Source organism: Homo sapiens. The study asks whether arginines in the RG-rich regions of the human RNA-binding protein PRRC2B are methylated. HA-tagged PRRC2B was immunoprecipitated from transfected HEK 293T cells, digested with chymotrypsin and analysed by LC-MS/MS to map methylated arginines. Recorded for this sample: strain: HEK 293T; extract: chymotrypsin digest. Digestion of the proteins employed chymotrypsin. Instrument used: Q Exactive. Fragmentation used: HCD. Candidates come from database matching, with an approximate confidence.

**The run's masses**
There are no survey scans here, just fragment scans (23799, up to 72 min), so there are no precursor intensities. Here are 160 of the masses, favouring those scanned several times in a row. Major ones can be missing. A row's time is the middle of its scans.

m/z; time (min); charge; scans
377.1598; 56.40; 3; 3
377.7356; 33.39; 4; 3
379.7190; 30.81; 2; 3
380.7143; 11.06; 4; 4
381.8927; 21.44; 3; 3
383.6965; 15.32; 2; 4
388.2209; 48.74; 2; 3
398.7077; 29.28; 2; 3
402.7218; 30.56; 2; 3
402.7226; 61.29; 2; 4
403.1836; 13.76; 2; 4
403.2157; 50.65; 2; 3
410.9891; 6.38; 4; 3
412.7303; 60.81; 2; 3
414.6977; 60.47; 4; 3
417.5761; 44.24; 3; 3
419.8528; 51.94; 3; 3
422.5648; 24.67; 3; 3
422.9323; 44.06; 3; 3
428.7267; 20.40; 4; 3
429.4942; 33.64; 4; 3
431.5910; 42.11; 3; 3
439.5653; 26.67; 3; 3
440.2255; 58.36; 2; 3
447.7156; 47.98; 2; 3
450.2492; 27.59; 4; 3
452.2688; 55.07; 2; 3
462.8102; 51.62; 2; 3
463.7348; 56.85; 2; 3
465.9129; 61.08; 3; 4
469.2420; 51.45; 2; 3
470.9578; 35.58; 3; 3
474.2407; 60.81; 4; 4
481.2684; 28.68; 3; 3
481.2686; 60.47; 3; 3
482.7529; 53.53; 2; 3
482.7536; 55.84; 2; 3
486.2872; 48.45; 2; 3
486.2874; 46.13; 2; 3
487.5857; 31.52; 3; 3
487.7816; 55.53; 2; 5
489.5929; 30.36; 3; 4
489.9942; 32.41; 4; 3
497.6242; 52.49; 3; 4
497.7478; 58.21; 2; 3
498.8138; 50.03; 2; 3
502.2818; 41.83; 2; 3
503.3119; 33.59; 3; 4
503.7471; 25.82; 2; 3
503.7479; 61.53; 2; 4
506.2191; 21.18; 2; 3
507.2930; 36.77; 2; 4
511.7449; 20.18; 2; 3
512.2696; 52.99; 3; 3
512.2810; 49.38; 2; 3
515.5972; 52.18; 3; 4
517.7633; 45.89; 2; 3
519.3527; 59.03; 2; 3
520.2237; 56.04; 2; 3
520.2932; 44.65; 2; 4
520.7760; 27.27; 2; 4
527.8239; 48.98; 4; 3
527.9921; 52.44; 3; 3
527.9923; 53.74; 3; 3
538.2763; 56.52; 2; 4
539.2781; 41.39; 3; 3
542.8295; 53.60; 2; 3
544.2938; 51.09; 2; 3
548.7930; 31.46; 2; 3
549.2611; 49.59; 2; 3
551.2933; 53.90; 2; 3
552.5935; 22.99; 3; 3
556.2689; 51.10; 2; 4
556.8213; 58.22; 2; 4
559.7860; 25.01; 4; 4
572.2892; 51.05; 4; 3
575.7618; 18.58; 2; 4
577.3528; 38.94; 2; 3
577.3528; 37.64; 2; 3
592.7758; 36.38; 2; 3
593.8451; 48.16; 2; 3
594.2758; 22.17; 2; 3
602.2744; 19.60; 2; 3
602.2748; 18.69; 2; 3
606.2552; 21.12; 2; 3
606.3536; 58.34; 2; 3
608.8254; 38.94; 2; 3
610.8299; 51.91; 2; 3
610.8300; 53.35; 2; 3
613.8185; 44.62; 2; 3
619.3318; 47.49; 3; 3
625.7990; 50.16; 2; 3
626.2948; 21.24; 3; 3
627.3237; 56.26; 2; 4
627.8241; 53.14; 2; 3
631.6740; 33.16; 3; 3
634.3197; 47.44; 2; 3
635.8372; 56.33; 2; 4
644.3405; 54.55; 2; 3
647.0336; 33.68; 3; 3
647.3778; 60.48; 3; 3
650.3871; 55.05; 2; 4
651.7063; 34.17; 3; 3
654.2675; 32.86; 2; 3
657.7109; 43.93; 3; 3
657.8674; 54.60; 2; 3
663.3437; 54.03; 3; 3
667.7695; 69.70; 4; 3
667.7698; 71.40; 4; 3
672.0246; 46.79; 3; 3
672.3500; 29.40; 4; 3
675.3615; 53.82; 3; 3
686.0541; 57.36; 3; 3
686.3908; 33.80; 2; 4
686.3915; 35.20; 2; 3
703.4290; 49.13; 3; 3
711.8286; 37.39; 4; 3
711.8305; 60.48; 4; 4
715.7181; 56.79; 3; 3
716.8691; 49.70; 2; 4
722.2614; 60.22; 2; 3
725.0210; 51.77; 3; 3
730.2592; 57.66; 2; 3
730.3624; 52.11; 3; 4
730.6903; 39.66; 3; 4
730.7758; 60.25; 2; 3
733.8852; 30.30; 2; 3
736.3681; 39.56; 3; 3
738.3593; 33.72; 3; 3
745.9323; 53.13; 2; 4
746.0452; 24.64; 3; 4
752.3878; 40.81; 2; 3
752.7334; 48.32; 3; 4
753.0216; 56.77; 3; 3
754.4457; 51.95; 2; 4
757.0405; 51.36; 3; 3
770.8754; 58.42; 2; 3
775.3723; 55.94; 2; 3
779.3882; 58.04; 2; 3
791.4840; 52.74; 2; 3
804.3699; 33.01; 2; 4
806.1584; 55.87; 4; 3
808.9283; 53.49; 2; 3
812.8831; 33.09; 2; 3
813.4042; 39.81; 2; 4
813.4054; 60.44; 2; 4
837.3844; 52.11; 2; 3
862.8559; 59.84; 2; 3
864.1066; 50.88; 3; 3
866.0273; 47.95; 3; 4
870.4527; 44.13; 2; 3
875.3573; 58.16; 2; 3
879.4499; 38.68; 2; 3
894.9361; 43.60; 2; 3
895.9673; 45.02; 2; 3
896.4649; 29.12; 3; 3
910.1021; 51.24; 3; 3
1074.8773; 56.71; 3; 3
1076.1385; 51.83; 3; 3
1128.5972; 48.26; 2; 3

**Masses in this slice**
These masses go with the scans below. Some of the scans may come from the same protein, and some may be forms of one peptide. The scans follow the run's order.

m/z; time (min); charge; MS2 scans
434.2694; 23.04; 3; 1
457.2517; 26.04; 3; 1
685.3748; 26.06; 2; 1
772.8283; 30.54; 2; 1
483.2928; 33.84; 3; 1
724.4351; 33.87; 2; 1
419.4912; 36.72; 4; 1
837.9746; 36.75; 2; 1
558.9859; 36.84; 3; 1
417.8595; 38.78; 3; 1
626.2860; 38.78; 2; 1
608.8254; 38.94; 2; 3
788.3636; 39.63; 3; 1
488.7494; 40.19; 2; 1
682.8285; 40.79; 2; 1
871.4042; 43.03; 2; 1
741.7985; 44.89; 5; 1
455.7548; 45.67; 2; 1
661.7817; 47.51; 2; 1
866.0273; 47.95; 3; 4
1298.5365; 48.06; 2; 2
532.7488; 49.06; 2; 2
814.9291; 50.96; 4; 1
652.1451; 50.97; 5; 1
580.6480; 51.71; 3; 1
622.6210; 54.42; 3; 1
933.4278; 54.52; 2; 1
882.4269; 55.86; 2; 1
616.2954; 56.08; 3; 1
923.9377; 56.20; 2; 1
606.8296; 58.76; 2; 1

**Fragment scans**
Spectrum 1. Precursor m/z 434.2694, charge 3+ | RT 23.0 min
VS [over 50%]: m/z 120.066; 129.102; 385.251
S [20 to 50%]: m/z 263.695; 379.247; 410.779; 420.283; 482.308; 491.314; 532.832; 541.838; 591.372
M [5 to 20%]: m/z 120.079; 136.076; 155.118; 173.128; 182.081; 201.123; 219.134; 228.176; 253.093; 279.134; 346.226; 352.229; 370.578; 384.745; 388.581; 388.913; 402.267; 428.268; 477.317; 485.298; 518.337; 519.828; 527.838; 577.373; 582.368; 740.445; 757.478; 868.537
Likeliest peptide: VRKVAGEKITVT, probability 0.90
From: Complement component 1 Q subcomponent-binding protein, mitochondrial (C1QBP, Q07021)
What each peak is:
120.066,y1
120.079,b2-NH3 2+
201.123,y2-H2O
219.134,y2
428.268,precursor-H2O 3+
482.308,b9-H2O 2+
491.314,b9 2+
532.832,b10-H2O 2+
541.838,b10 2+
582.368,b11-H2O 2+
591.372,b11 2+
740.445,b7
868.537,b8

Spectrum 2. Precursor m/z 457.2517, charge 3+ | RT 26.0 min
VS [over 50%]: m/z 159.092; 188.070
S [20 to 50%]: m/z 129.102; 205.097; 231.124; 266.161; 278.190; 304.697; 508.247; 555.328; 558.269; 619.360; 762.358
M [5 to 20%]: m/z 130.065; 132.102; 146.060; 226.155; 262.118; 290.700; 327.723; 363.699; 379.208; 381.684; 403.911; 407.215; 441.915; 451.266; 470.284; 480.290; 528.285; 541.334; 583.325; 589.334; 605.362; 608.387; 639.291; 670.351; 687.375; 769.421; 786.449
Likeliest peptide: KHKTLPKMSGGW, probability 0.90
From: Complement component 1 Q subcomponent-binding protein, mitochondrial (C1QBP, Q07021)
What each peak is:
159.092,imm W
205.097,y1
262.118,y2
266.161,b2
304.697,b5 2+
381.684,y7 2+
480.290,int HKTL
558.269,int PKMSGG
583.325,b11 2+
608.387,b5
762.358,y7

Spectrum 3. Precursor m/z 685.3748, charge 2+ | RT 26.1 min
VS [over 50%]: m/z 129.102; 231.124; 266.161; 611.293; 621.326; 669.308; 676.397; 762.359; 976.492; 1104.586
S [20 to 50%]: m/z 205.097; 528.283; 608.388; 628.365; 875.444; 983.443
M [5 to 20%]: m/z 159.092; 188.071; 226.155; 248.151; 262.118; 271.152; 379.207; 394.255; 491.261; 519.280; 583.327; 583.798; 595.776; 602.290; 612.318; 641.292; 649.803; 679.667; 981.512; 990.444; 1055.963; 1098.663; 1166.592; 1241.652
The same neutral mass as scan 2, at another charge and at about the same time. The peaks in common include scan 2's b2, b5, b11 2+, y1, y2 and y7.
Likeliest peptide: KHKTLPKMSGGW, probability 0.99
From: Complement component 1 Q subcomponent-binding protein, mitochondrial (C1QBP, Q07021)
What each peak is:
159.092,imm W
205.097,y1
226.155,int PK
248.151,b2-H2O
262.118,y2
266.161,b2
394.255,b3
583.327,b11 2+
608.388,b5
612.318,y11-H2O 2+
621.326,y11 2+
762.359,y7
875.444,y8
976.492,y9
1104.586,y10
1241.652,y11

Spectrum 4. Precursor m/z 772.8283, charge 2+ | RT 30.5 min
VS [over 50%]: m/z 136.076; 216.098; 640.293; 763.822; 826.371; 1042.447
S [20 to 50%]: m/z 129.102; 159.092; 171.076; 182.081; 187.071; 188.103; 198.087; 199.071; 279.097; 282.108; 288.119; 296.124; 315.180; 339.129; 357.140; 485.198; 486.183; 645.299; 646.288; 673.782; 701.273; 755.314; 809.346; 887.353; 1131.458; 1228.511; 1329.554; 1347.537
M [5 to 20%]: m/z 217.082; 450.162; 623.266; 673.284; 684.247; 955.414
Likeliest peptide: QSTGESEWKDTNY, probability 0.99
From: Complement component 1 Q subcomponent-binding protein, mitochondrial (C1QBP, Q07021)
What each peak is:
136.076,imm Y
159.092,imm W
182.081,y1
187.071,int GE
188.103,a2
198.087,b2-H2O
199.071,b2-NH3
216.098,b2
217.082,int ES
279.097,y2-NH3
288.119,int TGE
296.124,y2
315.180,int WK
357.140,b4-NH3
485.198,b5-H2O
486.183,b5-NH3
623.266,y5-NH3
640.293,y5
673.284,b12-H2O 2+
673.782,b12-NH3 2+
701.273,b7-H2O
763.822,precursor-H2O 2+
809.346,y6-NH3
826.371,y6
887.353,b8-H2O
955.414,y7
1042.447,y8
1131.458,b10-NH3
1228.511,y10
1329.554,y11

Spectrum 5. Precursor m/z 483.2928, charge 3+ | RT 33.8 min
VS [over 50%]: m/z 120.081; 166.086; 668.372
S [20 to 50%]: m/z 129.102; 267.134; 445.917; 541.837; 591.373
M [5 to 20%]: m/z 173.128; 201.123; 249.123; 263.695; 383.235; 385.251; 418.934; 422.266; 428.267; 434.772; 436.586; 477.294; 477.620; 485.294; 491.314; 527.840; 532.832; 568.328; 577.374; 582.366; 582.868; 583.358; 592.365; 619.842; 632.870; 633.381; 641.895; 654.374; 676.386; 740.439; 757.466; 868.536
Compared with scan 1, the neutral mass is about 147.07 Da heavier. Shared peaks include scan 1's b7, b8, b9 2+, b10 2+ and b11 2+. Shifted by that mass: that scan's y1 to 267.134 (y2 here).
Likeliest peptide: VRKVAGEKITVTF, probability 0.99
From: Complement component 1 Q subcomponent-binding protein, mitochondrial (C1QBP, Q07021)
What each peak is:
120.081,b2-NH3 2+
166.086,y1
173.128,int TV-CO
201.123,int TV
249.123,y2-H2O
267.134,y2
434.772,b8 2+
477.294,precursor-H2O 3+
477.620,precursor-NH3 3+
491.314,b9 2+
532.832,b10-H2O 2+
541.837,b10 2+
582.366,b11-H2O 2+
582.868,b11-H2O 2+ 13C
591.373,b11 2+
633.381,b12-NH3 2+
641.895,b12 2+
740.439,b7
868.536,b8

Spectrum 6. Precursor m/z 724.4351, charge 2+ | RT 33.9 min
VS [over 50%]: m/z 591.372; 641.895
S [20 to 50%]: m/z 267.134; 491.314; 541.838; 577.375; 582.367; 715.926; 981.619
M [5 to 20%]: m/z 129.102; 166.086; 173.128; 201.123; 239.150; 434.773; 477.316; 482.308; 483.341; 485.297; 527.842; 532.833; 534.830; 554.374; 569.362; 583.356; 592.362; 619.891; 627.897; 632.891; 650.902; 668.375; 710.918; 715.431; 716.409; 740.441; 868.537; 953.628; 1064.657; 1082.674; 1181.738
Same neutral mass as scan 5, in a different charge state and at about the same time. Shared peaks include scan 5's b8, b8 2+, b9 2+, b10 2+, b11 2+, b12 2+, y1 and y2.
Likeliest peptide: VRKVAGEKITVTF, probability 0.99
From: Complement component 1 Q subcomponent-binding protein, mitochondrial (C1QBP, Q07021)
What each peak is:
166.086,y1
173.128,int TV-CO
201.123,int TV
239.150,b2-NH3
267.134,y2
434.773,b8 2+
482.308,b9-H2O 2+
483.341,b4
491.314,b9 2+
532.833,b10-H2O 2+
541.838,b10 2+
554.374,b5
582.367,b11-H2O 2+
591.372,b11 2+
632.891,b12-H2O 2+
641.895,b12 2+
715.431,precursor-H2O 2+
715.926,precursor-NH3 2+
740.441,b7
868.537,b8
953.628,a9
981.619,b9
1064.657,b10-H2O
1082.674,b10
1181.738,b11

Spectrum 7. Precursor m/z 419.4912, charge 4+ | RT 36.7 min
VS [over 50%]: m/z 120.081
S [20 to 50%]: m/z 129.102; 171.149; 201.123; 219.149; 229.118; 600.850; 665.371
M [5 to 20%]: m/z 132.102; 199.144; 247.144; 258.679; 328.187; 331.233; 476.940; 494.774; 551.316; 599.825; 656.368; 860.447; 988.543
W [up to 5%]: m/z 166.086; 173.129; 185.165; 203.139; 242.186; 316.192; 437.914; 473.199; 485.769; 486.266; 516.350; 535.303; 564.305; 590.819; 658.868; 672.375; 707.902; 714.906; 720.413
Likeliest peptide: FVVEVIKNDDGKKAL, probability 0.99
From: Complement component 1 Q subcomponent-binding protein, mitochondrial (C1QBP, Q07021)
What each peak is:
120.081,imm F
132.102,y1
171.149,int VV-CO
199.144,int VV
201.123,int VE-CO
203.139,y2
219.149,a2
229.118,int VE
242.186,int IK
247.144,b2
258.679,y5 2+
316.192,y6 2+
328.187,int VVE
331.233,y3
473.199,int KNDD
476.940,y13 3+
485.769,y9-H2O 2+
486.266,y9-NH3 2+
494.774,y9 2+
516.350,y5
551.316,y10 2+
600.850,y11 2+
656.368,y12-H2O 2+
665.371,y12 2+
714.906,y13 2+
860.447,y8
988.543,y9

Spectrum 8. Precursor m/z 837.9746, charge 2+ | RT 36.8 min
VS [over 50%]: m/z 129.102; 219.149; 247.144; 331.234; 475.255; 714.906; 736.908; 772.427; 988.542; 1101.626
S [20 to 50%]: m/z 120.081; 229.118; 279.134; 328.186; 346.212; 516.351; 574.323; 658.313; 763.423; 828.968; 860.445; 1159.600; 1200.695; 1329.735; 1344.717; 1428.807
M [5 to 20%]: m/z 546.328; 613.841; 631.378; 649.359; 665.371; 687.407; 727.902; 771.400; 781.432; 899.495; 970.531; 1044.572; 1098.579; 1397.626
The same neutral mass as scan 7, at another charge and at about the same time. The peaks in common include scan 7's b2, y3, y5, y8, y9, y12 2+ and y13 2+.
Likeliest peptide: FVVEVIKNDDGKKAL, probability 0.99
From: Complement component 1 Q subcomponent-binding protein, mitochondrial (C1QBP, Q07021)
What each peak is:
120.081,imm F
219.149,a2
229.118,int VE
247.144,b2
328.186,int VVE
331.234,y3
346.212,b3
475.255,b4
516.351,y5
546.328,a5
574.323,b5
631.378,y6
665.371,y12 2+
687.407,b6
714.906,y13 2+
727.902,b13-H2O 2+
736.908,b13 2+
763.423,b14-H2O 2+
772.427,b14 2+
828.968,precursor-H2O 2+
860.445,y8
970.531,y9-H2O
988.542,y9
1044.572,b9
1101.626,y10
1159.600,b10
1200.695,y11
1329.735,y12
1344.717,b12
1428.807,y13

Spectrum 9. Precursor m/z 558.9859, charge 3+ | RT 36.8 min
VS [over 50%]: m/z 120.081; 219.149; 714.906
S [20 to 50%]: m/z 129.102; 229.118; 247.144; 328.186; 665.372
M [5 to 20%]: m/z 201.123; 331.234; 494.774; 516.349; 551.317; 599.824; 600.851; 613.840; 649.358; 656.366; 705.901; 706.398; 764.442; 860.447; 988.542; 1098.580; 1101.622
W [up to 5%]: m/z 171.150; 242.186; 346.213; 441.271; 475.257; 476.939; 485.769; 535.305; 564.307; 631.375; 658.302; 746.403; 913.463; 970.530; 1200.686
Same neutral mass as scan 7, at another charge and at about the same time. Shared peaks include scan 7's y8, y9, y9 2+, y10 2+, y11 2+, y12 2+, y13 2+ and y13 3+.
Likeliest peptide: FVVEVIKNDDGKKAL, probability 0.99
From: Complement component 1 Q subcomponent-binding protein, mitochondrial (C1QBP, Q07021)
What each peak is:
120.081,imm F
201.123,int VE-CO
219.149,a2
229.118,int VE
242.186,int IK
247.144,b2
328.186,int VVE
331.234,y3
346.213,b3
441.271,int VEVI
475.257,b4
476.939,y13 3+
485.769,y9-H2O 2+
494.774,y9 2+
516.349,y5
551.317,y10 2+
600.851,y11 2+
631.375,y6
656.366,y12-H2O 2+
665.372,y12 2+
705.901,y13-H2O 2+
706.398,y13-NH3 2+
714.906,y13 2+
746.403,y7
764.442,y14 2+
860.447,y8
970.530,y9-H2O
988.542,y9
1101.622,y10
1200.686,y11

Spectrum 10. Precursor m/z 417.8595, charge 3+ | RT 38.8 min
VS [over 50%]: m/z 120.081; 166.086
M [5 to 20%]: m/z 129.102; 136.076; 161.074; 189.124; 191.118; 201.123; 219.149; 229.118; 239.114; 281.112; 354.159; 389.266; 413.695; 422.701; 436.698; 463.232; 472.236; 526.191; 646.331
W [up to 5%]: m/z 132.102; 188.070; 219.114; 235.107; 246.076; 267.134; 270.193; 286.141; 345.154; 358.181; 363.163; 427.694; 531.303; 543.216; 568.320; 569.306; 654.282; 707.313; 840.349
Likeliest peptide: HTDGDKAFVDF, probability 0.99
From: Complement component 1 Q subcomponent-binding protein, mitochondrial (C1QBP, Q07021)
What each peak is:
120.081,imm F
166.086,y1
191.118,int AF-CO
219.114,int AF
239.114,b2
281.112,y2
354.159,b7-H2O 2+
363.163,b7 2+
427.694,b8-H2O 2+
436.698,b8 2+
526.191,b5
654.282,b6
707.313,b7-H2O

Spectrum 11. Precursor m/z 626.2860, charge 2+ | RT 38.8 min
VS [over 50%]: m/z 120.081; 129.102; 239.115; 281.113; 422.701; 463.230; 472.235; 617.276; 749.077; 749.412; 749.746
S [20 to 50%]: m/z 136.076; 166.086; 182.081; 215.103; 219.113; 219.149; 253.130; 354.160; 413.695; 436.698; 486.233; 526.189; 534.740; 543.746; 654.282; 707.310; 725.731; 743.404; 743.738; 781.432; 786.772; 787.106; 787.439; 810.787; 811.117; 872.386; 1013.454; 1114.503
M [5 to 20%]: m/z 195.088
The same neutral mass as scan 10, at another charge and at about the same time. The peaks in common include that scan's b2, b5, b6, b8 2+, y1 and y2.
Likeliest peptide: HTDGDKAFVDF, probability 0.99
From: Complement component 1 Q subcomponent-binding protein, mitochondrial (C1QBP, Q07021)
What each peak is:
120.081,imm F
166.086,y1
239.115,b2
281.113,y2
354.160,b7-H2O 2+
436.698,b8 2+
486.233,b9 2+
526.189,b5
534.740,b10-H2O 2+
543.746,b10 2+
617.276,precursor-H2O 2+
654.282,b6
707.310,b7-H2O
872.386,b8
1013.454,y9
1114.503,y10

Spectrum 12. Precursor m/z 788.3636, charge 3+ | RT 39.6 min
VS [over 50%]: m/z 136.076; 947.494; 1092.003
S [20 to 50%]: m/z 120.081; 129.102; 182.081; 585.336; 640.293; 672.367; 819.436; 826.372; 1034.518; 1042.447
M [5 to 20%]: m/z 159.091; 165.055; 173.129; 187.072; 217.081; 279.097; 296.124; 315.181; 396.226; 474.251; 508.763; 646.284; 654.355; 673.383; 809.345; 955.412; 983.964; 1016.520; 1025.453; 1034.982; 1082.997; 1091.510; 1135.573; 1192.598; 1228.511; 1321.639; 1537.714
Compared with scan 4, the neutral mass is about 818.43 Da heavier. The peaks in common include that scan's y1, y2, y5, y6, y7, y8 and y10. Moved by the same mass: that scan's b2 to 1034.518 (b9 here).
Likeliest peptide: SIREVSFQSTGESEWKDTNY, probability 0.99
From: Complement component 1 Q subcomponent-binding protein, mitochondrial (C1QBP, Q07021)
What each peak is:
120.081,imm F
136.076,imm Y
159.091,imm W
173.129,a2
182.081,y1
187.072,int GE
217.081,int ES
279.097,y2-NH3
296.124,y2
315.181,int WK
474.251,b8 2+
508.763,b9-H2O 2+
585.336,b5
640.293,y5
654.355,b6-H2O
672.367,b6
809.345,y6-NH3
819.436,b7
826.372,y6
947.494,b8
955.412,y7
983.964,b17 2+
1016.520,b9-H2O
1034.518,b9
1042.447,y8
1082.997,b19-NH3 2+
1091.510,b19 2+
1135.573,b10
1192.598,b11
1228.511,y10
1321.639,b12
1537.714,b14

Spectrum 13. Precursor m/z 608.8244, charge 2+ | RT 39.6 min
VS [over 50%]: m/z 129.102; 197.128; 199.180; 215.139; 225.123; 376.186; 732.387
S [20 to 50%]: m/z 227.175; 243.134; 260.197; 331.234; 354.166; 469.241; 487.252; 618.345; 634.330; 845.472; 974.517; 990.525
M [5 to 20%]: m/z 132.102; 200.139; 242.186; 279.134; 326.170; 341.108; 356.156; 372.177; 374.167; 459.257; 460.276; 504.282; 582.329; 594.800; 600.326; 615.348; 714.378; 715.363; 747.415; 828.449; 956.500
Likeliest peptide: ELELNGTEAKL, probability 0.99
From: Complement component 1 Q subcomponent-binding protein, mitochondrial (C1QBP, Q07021)
What each peak is:
132.102,y1
200.139,int AK
215.139,a2
225.123,b2-H2O
242.186,y2-H2O
243.134,b2
260.197,y2
331.234,y3
354.166,b3-H2O
372.177,b3
460.276,y4
618.345,y6
714.378,y7-H2O
715.363,y7-NH3
732.387,y7
828.449,y8-NH3
845.472,y8
956.500,y9-H2O
974.517,y9

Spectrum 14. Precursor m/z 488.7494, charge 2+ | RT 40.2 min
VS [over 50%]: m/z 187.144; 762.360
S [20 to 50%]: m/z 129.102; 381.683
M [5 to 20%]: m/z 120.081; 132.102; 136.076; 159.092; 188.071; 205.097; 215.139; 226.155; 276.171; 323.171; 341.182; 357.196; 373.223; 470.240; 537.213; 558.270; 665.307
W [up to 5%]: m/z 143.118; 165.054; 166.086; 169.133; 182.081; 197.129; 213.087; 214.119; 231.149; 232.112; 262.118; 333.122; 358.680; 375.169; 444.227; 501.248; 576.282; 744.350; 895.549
Against scan 2, the neutral mass is about 393.25 Da lighter. Shared peaks include that scan's y1, y2, y7 and y7 2+. Shifted by that mass: scan 2's b5 to 215.139 (b2 here).
Likeliest peptide: TLPKMSGGW, probability 0.99
From: Complement component 1 Q subcomponent-binding protein, mitochondrial (C1QBP, Q07021)
What each peak is:
159.092,imm W
187.144,a2
197.129,b2-H2O
205.097,y1
215.139,b2
226.155,int PK
262.118,y2
333.122,int MSGG
357.196,int PKM
381.683,y7 2+
444.227,int PKMS
501.248,int PKMSG
537.213,y5
558.270,int PKMSGG
665.307,y6
744.350,y7-H2O
762.360,y7

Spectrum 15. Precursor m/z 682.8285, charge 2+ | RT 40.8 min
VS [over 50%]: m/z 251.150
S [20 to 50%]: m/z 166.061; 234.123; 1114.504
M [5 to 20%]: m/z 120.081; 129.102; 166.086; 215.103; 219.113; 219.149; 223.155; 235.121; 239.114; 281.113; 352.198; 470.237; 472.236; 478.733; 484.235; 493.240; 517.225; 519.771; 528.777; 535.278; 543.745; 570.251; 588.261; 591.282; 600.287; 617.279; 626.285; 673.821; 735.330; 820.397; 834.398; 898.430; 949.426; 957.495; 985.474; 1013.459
Relative to scan 11, this peptide measures about 113.09 Da heavier. The peaks in common include that scan's y1, y2, y9 and y10. Moved by the same mass, divided by the ion's charge: scan 11's b2 to 352.198 (b3 here), b8 to 985.474 (b9 here), b8 2+ to 493.240 (b9 2+ here), b10 2+ to 600.287 (b11 2+ here).
Likeliest peptide: LHTDGDKAFVDF, probability 0.99
From: Complement component 1 Q subcomponent-binding protein, mitochondrial (C1QBP, Q07021)
What each peak is:
120.081,imm F
166.086,y1
215.103,int VD
219.113,int AF
223.155,a2
239.114,int HT
251.150,b2
281.113,y2
352.198,b3
484.235,b9-H2O 2+
493.240,b9 2+
591.282,b11-H2O 2+
600.287,b11 2+
617.279,y11-H2O 2+
626.285,y11 2+
673.821,precursor-H2O 2+
820.397,b8-H2O
898.430,y8
985.474,b9
1013.459,y9
1114.504,y10

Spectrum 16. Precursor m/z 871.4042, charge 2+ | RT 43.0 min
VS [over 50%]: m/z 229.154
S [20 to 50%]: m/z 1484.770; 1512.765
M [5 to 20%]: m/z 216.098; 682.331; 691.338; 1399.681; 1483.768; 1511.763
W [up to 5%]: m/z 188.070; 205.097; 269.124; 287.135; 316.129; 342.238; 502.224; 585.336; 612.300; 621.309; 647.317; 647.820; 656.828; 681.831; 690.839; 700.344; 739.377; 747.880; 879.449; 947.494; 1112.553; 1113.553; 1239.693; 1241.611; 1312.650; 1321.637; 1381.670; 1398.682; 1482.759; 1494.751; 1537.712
Against scan 12, this peptide measures about 621.28 Da lighter. Recurring here: that scan's b5, b8, b12 and b14. Shifted by that mass: that scan's y6 to 205.097 (y1 here).
Likeliest peptide: SIREVSFQSTGESEW, probability 0.90
From: Complement component 1 Q subcomponent-binding protein, mitochondrial (C1QBP, Q07021)
What each peak is:
205.097,y1
316.129,y2-H2O
585.336,b5
947.494,b8
1321.637,b12
1537.712,b14

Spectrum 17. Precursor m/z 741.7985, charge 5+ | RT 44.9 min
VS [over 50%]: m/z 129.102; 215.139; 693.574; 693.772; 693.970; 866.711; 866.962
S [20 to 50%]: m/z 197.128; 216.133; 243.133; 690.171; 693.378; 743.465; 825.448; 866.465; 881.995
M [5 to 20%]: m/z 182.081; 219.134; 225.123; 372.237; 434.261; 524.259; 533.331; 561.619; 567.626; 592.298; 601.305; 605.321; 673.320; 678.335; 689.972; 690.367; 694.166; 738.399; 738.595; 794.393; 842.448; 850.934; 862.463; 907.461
Likeliest peptide: ELPAENDKPHDVEINKIISTTASKTETPIVSKSL, probability 0.90
From: Vesicle-associated membrane protein-associated protein B/C (VAPB, O95292)
What each peak is:
215.139,a2
219.134,y2
225.123,b2-H2O
243.133,b2
372.237,y7 2+
434.261,y4
533.331,y5
673.320,b12 2+
738.399,precursor-NH3 5+
738.595,precursor-NH3 5+ 13C
743.465,y7
794.393,b14 2+
825.448,y16 2+
881.995,y17 2+

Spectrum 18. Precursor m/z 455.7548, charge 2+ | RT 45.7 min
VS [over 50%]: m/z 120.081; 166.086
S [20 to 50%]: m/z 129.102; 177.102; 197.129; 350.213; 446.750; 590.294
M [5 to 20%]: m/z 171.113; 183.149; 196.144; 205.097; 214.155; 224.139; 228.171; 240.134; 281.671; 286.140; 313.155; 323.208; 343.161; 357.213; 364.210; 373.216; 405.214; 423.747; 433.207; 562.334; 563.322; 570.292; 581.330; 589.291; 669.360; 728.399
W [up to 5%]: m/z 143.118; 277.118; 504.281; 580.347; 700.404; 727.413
Likeliest peptide: QLVKEFF, probability 0.85
What each peak is:
120.081,imm F
166.086,y1
214.155,a2
224.139,b2-H2O
228.171,int VK
277.118,int EF
313.155,y2
323.208,b3-H2O
357.213,int VKE
364.210,b6-H2O 2+
373.216,b6 2+
405.214,int KEF
446.750,precursor-H2O 2+
504.281,int VKEF
570.292,y4
580.347,b5-H2O
581.330,b5-NH3
669.360,y5
727.413,b6-H2O
728.399,b6-NH3

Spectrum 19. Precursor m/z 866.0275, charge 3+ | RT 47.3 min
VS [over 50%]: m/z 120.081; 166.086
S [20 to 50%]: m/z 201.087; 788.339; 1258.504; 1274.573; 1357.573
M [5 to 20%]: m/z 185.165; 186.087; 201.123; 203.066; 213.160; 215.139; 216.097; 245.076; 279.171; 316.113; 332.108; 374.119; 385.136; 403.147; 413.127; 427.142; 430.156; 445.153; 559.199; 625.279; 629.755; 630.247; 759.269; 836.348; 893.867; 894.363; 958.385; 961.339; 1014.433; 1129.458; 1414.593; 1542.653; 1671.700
Likeliest peptide: VLDC(cam)HYPEDEVGQEDEAESDIF, probability 0.99
From: Complement component 1 Q subcomponent-binding protein, mitochondrial (C1QBP, Q07021)
What each peak is:
120.081,imm F
166.086,y1
185.165,a2
186.087,int GQ
201.087,int EA
203.066,int SD
213.160,b2
245.076,int ED
279.171,y2
316.113,int DEA
332.108,int ESD
374.119,int EDE
403.147,int AESD
430.156,int GQED
445.153,int EDEA
625.279,b5
629.755,b10 2+
788.339,b6
836.348,b14 2+
893.867,b15 2+
894.363,b15 2+ 13C
958.385,b16 2+
1014.433,b8
1129.458,b9
1258.504,b10
1357.573,b11
1414.593,b12
1542.653,b13
1671.700,b14

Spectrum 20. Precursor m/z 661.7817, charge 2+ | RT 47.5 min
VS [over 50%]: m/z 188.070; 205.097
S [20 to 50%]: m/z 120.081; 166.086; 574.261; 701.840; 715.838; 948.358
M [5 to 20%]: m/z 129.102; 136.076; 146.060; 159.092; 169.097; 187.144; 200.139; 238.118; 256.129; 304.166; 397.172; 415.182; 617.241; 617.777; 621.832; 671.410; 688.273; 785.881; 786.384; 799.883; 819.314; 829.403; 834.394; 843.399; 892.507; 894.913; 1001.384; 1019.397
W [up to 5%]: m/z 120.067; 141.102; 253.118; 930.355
Likeliest peptide: APTDTSDMEAVW, probability 0.99
From: Vesicle-associated membrane protein-associated protein B/C (VAPB, O95292)
What each peak is:
141.102,a2
159.092,imm W
169.097,b2
205.097,y1
304.166,y2
415.182,int PTDT
617.241,int PTDTSD
688.273,b7
819.314,b8
930.355,b9-H2O
948.358,b9
1001.384,b10-H2O
1019.397,b10

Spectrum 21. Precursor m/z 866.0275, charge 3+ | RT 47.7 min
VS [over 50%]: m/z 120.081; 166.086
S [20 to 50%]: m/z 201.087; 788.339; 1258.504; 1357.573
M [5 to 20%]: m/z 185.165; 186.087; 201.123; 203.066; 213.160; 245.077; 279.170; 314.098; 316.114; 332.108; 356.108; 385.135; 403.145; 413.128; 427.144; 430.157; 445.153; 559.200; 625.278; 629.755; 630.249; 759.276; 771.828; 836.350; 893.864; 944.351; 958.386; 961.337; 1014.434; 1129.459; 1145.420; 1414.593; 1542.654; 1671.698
The same precursor as scan 19 and at about the same time. Shared peaks include that scan's b12, b13, b14, b14 2+, b15 2+, b16 2+, y1 and y2.
Likeliest peptide: VLDC(cam)HYPEDEVGQEDEAESDIF, probability 0.99
From: Complement component 1 Q subcomponent-binding protein, mitochondrial (C1QBP, Q07021)
What each peak is:
120.081,imm F
166.086,y1
185.165,a2
186.087,int GQ
201.087,int EA
203.066,int SD
213.160,b2
245.077,int ED
279.170,y2
314.098,int ESD-H2O
316.114,int DEA
332.108,int ESD
403.145,int AESD
430.157,int GQED
445.153,int EDEA
625.278,b5
629.755,b10 2+
771.828,b13 2+
788.339,b6
836.350,b14 2+
893.864,b15 2+
958.386,b16 2+
1014.434,b8
1129.459,b9
1258.504,b10
1357.573,b11
1414.593,b12
1542.654,b13
1671.698,b14

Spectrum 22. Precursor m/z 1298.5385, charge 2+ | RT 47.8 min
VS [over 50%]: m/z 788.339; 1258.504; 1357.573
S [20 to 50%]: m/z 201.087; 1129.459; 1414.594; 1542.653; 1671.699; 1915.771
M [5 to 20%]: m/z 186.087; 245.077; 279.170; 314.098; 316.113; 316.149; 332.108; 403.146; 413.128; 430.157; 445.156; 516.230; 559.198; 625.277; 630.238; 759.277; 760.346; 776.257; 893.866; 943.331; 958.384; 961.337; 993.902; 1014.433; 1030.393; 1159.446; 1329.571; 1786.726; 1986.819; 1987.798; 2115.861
The same neutral mass as scan 19, at another charge. Shared peaks include that scan's b10, b11, b12, b13, b14, b15 2+, b16 2+ and y2.
Likeliest peptide: VLDC(cam)HYPEDEVGQEDEAESDIF, probability 0.99
From: Complement component 1 Q subcomponent-binding protein, mitochondrial (C1QBP, Q07021)
What each peak is:
186.087,int GQ
201.087,int EA
245.077,int ED
279.170,y2
314.098,int ESD-H2O
316.113,int DEA
316.149,int SDI
332.108,int ESD
403.146,int AESD
430.157,int GQED
445.156,int EDEA
625.277,b5
760.346,a6
788.339,b6
893.866,b15 2+
958.384,b16 2+
993.902,b17 2+
1014.433,b8
1129.459,b9
1159.446,b20 2+
1258.504,b10
1329.571,a11
1357.573,b11
1414.594,b12
1542.653,b13
1671.699,b14
1786.726,b15
1915.771,b16
1986.819,b17
2115.861,b18

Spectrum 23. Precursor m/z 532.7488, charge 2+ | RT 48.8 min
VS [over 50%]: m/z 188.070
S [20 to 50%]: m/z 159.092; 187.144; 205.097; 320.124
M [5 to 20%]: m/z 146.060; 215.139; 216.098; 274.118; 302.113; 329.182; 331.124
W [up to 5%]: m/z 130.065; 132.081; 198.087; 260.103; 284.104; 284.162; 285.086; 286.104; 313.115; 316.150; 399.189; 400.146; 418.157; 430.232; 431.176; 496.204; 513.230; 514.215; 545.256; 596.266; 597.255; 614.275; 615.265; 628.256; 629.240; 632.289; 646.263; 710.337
Likeliest peptide: TLNTDSLDW, probability 0.99
From: Complement component 1 Q subcomponent-binding protein, mitochondrial (C1QBP, Q07021)
What each peak is:
159.092,imm W
187.144,a2
198.087,int NT-H2O
205.097,y1
215.139,b2
216.098,int NT
302.113,y2-H2O
313.115,int NTD-H2O
316.150,int DSL
320.124,y2
329.182,b3
331.124,int NTD
418.157,int NTDS
430.232,b4
431.176,int DSLD
545.256,b5
614.275,b6-H2O
615.265,b6-NH3
632.289,b6

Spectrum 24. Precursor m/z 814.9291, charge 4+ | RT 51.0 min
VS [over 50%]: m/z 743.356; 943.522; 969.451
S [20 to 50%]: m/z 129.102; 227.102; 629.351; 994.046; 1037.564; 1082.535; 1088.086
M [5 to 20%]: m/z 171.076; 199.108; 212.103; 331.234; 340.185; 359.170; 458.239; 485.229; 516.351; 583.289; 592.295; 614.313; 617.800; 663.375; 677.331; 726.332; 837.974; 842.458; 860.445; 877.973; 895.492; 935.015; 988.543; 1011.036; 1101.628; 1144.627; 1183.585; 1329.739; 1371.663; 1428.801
Against scan 9, this peptide measures about 1581.75 Da heavier. Recurring here: that scan's y3, y5, y8, y9 and y10.
Likeliest peptide: KVEEQEPELTSTPNFVVEVIKNDDGKKAL, probability 0.99
From: Complement component 1 Q subcomponent-binding protein, mitochondrial (C1QBP, Q07021)
What each peak is:
199.108,int TP
212.103,int PN
227.102,int EP
331.234,y3
340.185,b3-NH3
359.170,int PNF
458.239,int PNFV
485.229,b8 2+
516.351,y5
583.289,b10-H2O 2+
592.295,b10 2+
614.313,b5
629.351,y17 3+
677.331,b12-H2O 2+
726.332,b6-NH3
743.356,b6
837.974,y15 2+
860.445,y8
935.015,y17-NH3 2+
943.522,y17 2+
969.451,b8
988.543,y9
994.046,y18 2+
1037.564,y19 2+
1082.535,b9
1088.086,y20 2+
1101.628,y10
1144.627,y21 2+
1183.585,b10
1329.739,y12
1371.663,b12
1428.801,y13

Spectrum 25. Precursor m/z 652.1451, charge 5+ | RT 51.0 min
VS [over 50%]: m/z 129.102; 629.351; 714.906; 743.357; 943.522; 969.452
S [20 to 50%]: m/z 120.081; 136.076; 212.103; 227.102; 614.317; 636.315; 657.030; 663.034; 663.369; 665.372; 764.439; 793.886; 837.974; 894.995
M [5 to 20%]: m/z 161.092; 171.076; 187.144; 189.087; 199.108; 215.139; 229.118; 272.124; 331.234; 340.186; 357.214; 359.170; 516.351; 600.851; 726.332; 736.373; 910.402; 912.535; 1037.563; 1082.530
Same neutral mass as scan 24, at another charge and at about the same time. Recurring here: that scan's b8, b9, y3, y5, y15 2+, y17 2+, y17 3+ and y19 2+.
Likeliest peptide: KVEEQEPELTSTPNFVVEVIKNDDGKKAL, probability 0.99
From: Complement component 1 Q subcomponent-binding protein, mitochondrial (C1QBP, Q07021)
What each peak is:
120.081,imm F
161.092,int TS-CO
171.076,int TS-H2O
187.144,int LT-CO
189.087,int TS
199.108,int TP
212.103,int PN
215.139,int LT
227.102,int EP
229.118,int VE
331.234,y3
340.186,b3-NH3
357.214,b3
359.170,int PNF
516.351,y5
600.851,y11 2+
614.317,b5
629.351,y17 3+
663.034,y18 3+
663.369,y18 3+ 13C
665.372,y12 2+
714.906,y13 2+
726.332,b6-NH3
743.357,b6
764.439,y14 2+
837.974,y15 2+
894.995,y16 2+
943.522,y17 2+
969.452,b8
1037.563,y19 2+
1082.530,b9

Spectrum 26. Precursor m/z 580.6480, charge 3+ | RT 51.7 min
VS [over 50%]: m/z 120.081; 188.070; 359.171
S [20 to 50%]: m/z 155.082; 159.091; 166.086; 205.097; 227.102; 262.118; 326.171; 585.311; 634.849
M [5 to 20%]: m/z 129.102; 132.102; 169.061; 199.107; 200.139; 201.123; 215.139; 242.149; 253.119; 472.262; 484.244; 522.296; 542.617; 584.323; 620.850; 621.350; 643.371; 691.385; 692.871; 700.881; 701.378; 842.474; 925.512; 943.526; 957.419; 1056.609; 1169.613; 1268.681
Likeliest peptide: KRELDSITPEVLPGW, probability 0.99
From: MICOS complex subunit MIC60 (IMMT, Q16891)
What each peak is:
155.082,int PG
159.091,imm W
199.107,int TP
201.123,int SI
205.097,y1
215.139,int IT
227.102,int PE
262.118,y2
326.171,int PEV
359.171,y3
472.262,y4
585.311,b10 2+
634.849,b11 2+
691.385,b12 2+
842.474,b7
925.512,b8-H2O
943.526,b8
1169.613,b10
1268.681,b11

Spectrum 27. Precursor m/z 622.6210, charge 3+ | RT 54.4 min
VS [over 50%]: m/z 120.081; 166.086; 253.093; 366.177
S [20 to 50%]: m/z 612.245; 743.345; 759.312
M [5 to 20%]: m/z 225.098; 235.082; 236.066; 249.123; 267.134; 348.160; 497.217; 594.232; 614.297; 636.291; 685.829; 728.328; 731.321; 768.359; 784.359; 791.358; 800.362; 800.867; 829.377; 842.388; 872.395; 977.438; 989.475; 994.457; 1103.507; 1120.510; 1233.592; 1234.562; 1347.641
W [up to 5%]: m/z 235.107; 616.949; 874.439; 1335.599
Likeliest peptide: DHLMDFLADRGVDNTF, probability 0.99
From: Complement component 1 Q subcomponent-binding protein, mitochondrial (C1QBP, Q07021)
What each peak is:
120.081,imm F
166.086,y1
225.098,a2
235.082,b2-H2O
249.123,y2-H2O
253.093,b2
267.134,y2
366.177,b3
497.217,b4
594.232,b5-H2O
612.245,b5
616.949,precursor-NH3 3+
636.291,b11 2+
685.829,b12 2+
731.321,a6
743.345,b13 2+
759.312,b6
800.362,b14 2+
800.867,b14 2+ 13C
872.395,b7
977.438,y9-NH3
994.457,y9

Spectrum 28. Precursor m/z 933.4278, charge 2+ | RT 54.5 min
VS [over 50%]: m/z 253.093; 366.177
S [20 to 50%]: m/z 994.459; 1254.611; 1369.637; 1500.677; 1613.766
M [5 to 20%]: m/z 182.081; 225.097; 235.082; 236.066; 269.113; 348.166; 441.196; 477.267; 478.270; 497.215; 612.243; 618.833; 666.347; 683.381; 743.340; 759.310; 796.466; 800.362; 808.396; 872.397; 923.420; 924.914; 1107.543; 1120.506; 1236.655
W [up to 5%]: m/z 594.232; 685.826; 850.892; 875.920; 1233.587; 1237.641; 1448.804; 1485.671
The same neutral mass as scan 27, in a different charge state and at about the same time. Recurring here: that scan's b4, b5, b6, b7, b12 2+, b13 2+, b14 2+ and y9.
Likeliest peptide: DHLMDFLADRGVDNTF, probability 0.99
From: Complement component 1 Q subcomponent-binding protein, mitochondrial (C1QBP, Q07021)
What each peak is:
225.097,a2
235.082,b2-H2O
253.093,b2
348.166,b3-H2O
366.177,b3
497.215,b4
594.232,b5-H2O
612.243,b5
685.826,b12 2+
743.340,b13 2+
759.310,b6
800.362,b14 2+
808.396,y7
850.892,b15 2+
872.397,b7
875.920,y15 2+
923.420,y8
924.914,precursor-NH3 2+
994.459,y9
1107.543,y10
1254.611,y11
1369.637,y12
1485.671,b13
1500.677,y13
1613.766,y14

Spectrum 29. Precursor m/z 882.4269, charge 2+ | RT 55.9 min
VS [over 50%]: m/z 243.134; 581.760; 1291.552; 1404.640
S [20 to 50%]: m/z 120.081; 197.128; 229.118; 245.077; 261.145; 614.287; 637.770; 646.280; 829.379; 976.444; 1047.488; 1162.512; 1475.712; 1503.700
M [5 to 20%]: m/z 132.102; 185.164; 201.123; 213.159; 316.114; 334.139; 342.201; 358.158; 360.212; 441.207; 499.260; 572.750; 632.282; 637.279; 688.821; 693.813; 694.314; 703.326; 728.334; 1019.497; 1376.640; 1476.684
Likeliest peptide: ADRGVDNTFADELVEL, probability 0.99
From: Complement component 1 Q subcomponent-binding protein, mitochondrial (C1QBP, Q07021)
What each peak is:
120.081,imm F
132.102,y1
185.164,int LV-CO
201.123,int VE-CO
213.159,int LV
229.118,int VE
243.134,y2-H2O
245.077,int DE
261.145,y2
316.114,int ADE
334.139,int FAD
342.201,y3-H2O
358.158,int DEL
360.212,y3
499.260,b5
572.750,b11-H2O 2+
581.760,b11 2+
614.287,b6
637.279,b12-H2O 2+
637.770,b12-NH3 2+
646.280,b12 2+
693.813,b13-H2O 2+
694.314,b13-NH3 2+
728.334,b7
829.379,b8
976.444,b9
1047.488,b10
1162.512,b11
1291.552,b12
1376.640,a13
1404.640,b13
1475.712,a14
1503.700,b14

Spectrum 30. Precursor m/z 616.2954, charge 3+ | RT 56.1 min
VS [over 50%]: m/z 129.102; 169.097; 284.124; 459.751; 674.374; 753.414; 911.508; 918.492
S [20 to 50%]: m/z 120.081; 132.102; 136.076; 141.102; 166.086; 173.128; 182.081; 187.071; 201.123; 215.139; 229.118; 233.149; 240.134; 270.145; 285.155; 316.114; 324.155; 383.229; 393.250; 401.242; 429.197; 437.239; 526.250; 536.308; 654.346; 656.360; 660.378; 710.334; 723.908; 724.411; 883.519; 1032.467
Likeliest peptide: ADELVELSTALEHQEY, probability 0.90
From: Complement component 1 Q subcomponent-binding protein, mitochondrial (C1QBP, Q07021)
What each peak is:
136.076,imm Y
182.081,y1
187.071,b2
316.114,b3
429.197,b4

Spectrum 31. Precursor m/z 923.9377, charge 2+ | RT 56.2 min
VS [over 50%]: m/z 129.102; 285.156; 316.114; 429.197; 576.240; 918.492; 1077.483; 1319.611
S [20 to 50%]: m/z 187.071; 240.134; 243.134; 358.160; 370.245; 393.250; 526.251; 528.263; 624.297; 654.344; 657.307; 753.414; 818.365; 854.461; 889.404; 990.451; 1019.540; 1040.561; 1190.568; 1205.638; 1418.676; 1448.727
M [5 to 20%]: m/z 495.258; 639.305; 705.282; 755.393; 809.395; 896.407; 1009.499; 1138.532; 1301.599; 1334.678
The same neutral mass as scan 30, at another charge and at about the same time. Shared peaks include that scan's b2, b3 and b4.
Likeliest peptide: ADELVELSTALEHQEY, probability 0.99
From: Complement component 1 Q subcomponent-binding protein, mitochondrial (C1QBP, Q07021)
What each peak is:
187.071,b2
243.134,int EL
316.114,b3
358.160,int DEL
429.197,b4
528.263,b5
576.240,y4
657.307,b6
705.282,y5
818.365,y6
889.404,y7
990.451,y8
1077.483,y9
1190.568,y10
1301.599,y11-H2O
1319.611,y11
1418.676,y12
Likely co-fragmented peptide: IGNLNESVTPADLEKVF (2+, m/z 923.48): b3 285.156, y3 393.250, y8 918.492, y9 1019.540, y11 1205.638, y12 1334.678, y13 1448.727

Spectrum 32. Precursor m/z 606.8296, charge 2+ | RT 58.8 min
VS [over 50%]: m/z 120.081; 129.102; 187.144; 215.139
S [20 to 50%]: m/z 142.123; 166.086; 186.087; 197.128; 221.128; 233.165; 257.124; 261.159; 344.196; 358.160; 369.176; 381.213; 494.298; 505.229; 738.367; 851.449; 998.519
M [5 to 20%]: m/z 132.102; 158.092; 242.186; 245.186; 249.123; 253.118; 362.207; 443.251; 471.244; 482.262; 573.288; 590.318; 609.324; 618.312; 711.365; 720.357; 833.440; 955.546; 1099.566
Likeliest peptide: ITFLEDLKSF, probability 0.99
From: Complement component 1 Q subcomponent-binding protein, mitochondrial (C1QBP, Q07021)
What each peak is:
120.081,imm F
166.086,y1
187.144,a2
197.128,b2-H2O
215.139,b2
221.128,int TF-CO
233.165,int FL-CO
242.186,int LK
249.123,int TF
253.118,y2
261.159,int FL
344.196,b3-H2O
358.160,int LED
362.207,b3
381.213,y3
471.244,int LEDL
494.298,y4
505.229,int FLED
609.324,y5
720.357,y6-H2O
738.367,y6
833.440,y7-H2O
851.449,y7
998.519,y8
1099.566,y9

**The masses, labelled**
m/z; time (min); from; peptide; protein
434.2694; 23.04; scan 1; VRKVAGEKITVT; C1QBP
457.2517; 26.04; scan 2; KHKTLPKMSGGW; C1QBP
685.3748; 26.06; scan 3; KHKTLPKMSGGW; C1QBP
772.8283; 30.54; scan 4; QSTGESEWKDTNY; C1QBP
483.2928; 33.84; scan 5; VRKVAGEKITVTF; C1QBP
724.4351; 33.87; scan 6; VRKVAGEKITVTF; C1QBP
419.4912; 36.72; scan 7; FVVEVIKNDDGKKAL; C1QBP
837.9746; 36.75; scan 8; FVVEVIKNDDGKKAL; C1QBP
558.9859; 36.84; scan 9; FVVEVIKNDDGKKAL; C1QBP
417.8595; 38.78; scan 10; HTDGDKAFVDF; C1QBP
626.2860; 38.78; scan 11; HTDGDKAFVDF; C1QBP
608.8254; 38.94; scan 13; ELELNGTEAKL; C1QBP
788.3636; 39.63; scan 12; SIREVSFQSTGESEWKDTNY; C1QBP
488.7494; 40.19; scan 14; TLPKMSGGW; C1QBP
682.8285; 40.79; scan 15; LHTDGDKAFVDF; C1QBP
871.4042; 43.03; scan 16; SIREVSFQSTGESEW; C1QBP
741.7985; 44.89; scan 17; ELPAENDKPHDVEINKIISTTASKTETPIVSKSL; VAPB
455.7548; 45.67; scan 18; QLVKEFF; -
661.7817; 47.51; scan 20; APTDTSDMEAVW; VAPB
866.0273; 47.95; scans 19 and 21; VLDC(cam)HYPEDEVGQEDEAESDIF; C1QBP
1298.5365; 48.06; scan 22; VLDC(cam)HYPEDEVGQEDEAESDIF; C1QBP
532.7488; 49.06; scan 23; TLNTDSLDW; C1QBP
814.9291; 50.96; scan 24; KVEEQEPELTSTPNFVVEVIKNDDGKKAL; C1QBP
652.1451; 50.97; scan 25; KVEEQEPELTSTPNFVVEVIKNDDGKKAL; C1QBP
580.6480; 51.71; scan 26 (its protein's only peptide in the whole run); KRELDSITPEVLPGW; IMMT (rests on one peptide)
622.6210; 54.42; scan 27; DHLMDFLADRGVDNTF; C1QBP
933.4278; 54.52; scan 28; DHLMDFLADRGVDNTF; C1QBP
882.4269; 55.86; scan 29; ADRGVDNTFADELVEL; C1QBP
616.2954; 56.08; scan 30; ADELVELSTALEHQEY; C1QBP
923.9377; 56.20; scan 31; ADELVELSTALEHQEY; C1QBP
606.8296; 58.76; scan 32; ITFLEDLKSF; C1QBP

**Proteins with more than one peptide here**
- Scans 1, 2, 3, 4, 5, 6, 7, 8, 9, 10, 11, 12, 13, 14, 15, 16, 19, 21, 22, 23, 24, 25, 27, 28, 29, 30, 31 and 32: 18 peptides of Complement component 1 Q subcomponent-binding protein, mitochondrial (C1QBP, Q07021). These scans cover residues 74-85, 98-133, 154-233 and 237-278 of its 282 residues.
- Scans 17 and 20: 2 peptides of Vesicle-associated membrane protein-associated protein B/C (VAPB, O95292). These scans cover residues 95-106 and 124-157 of its 243 residues.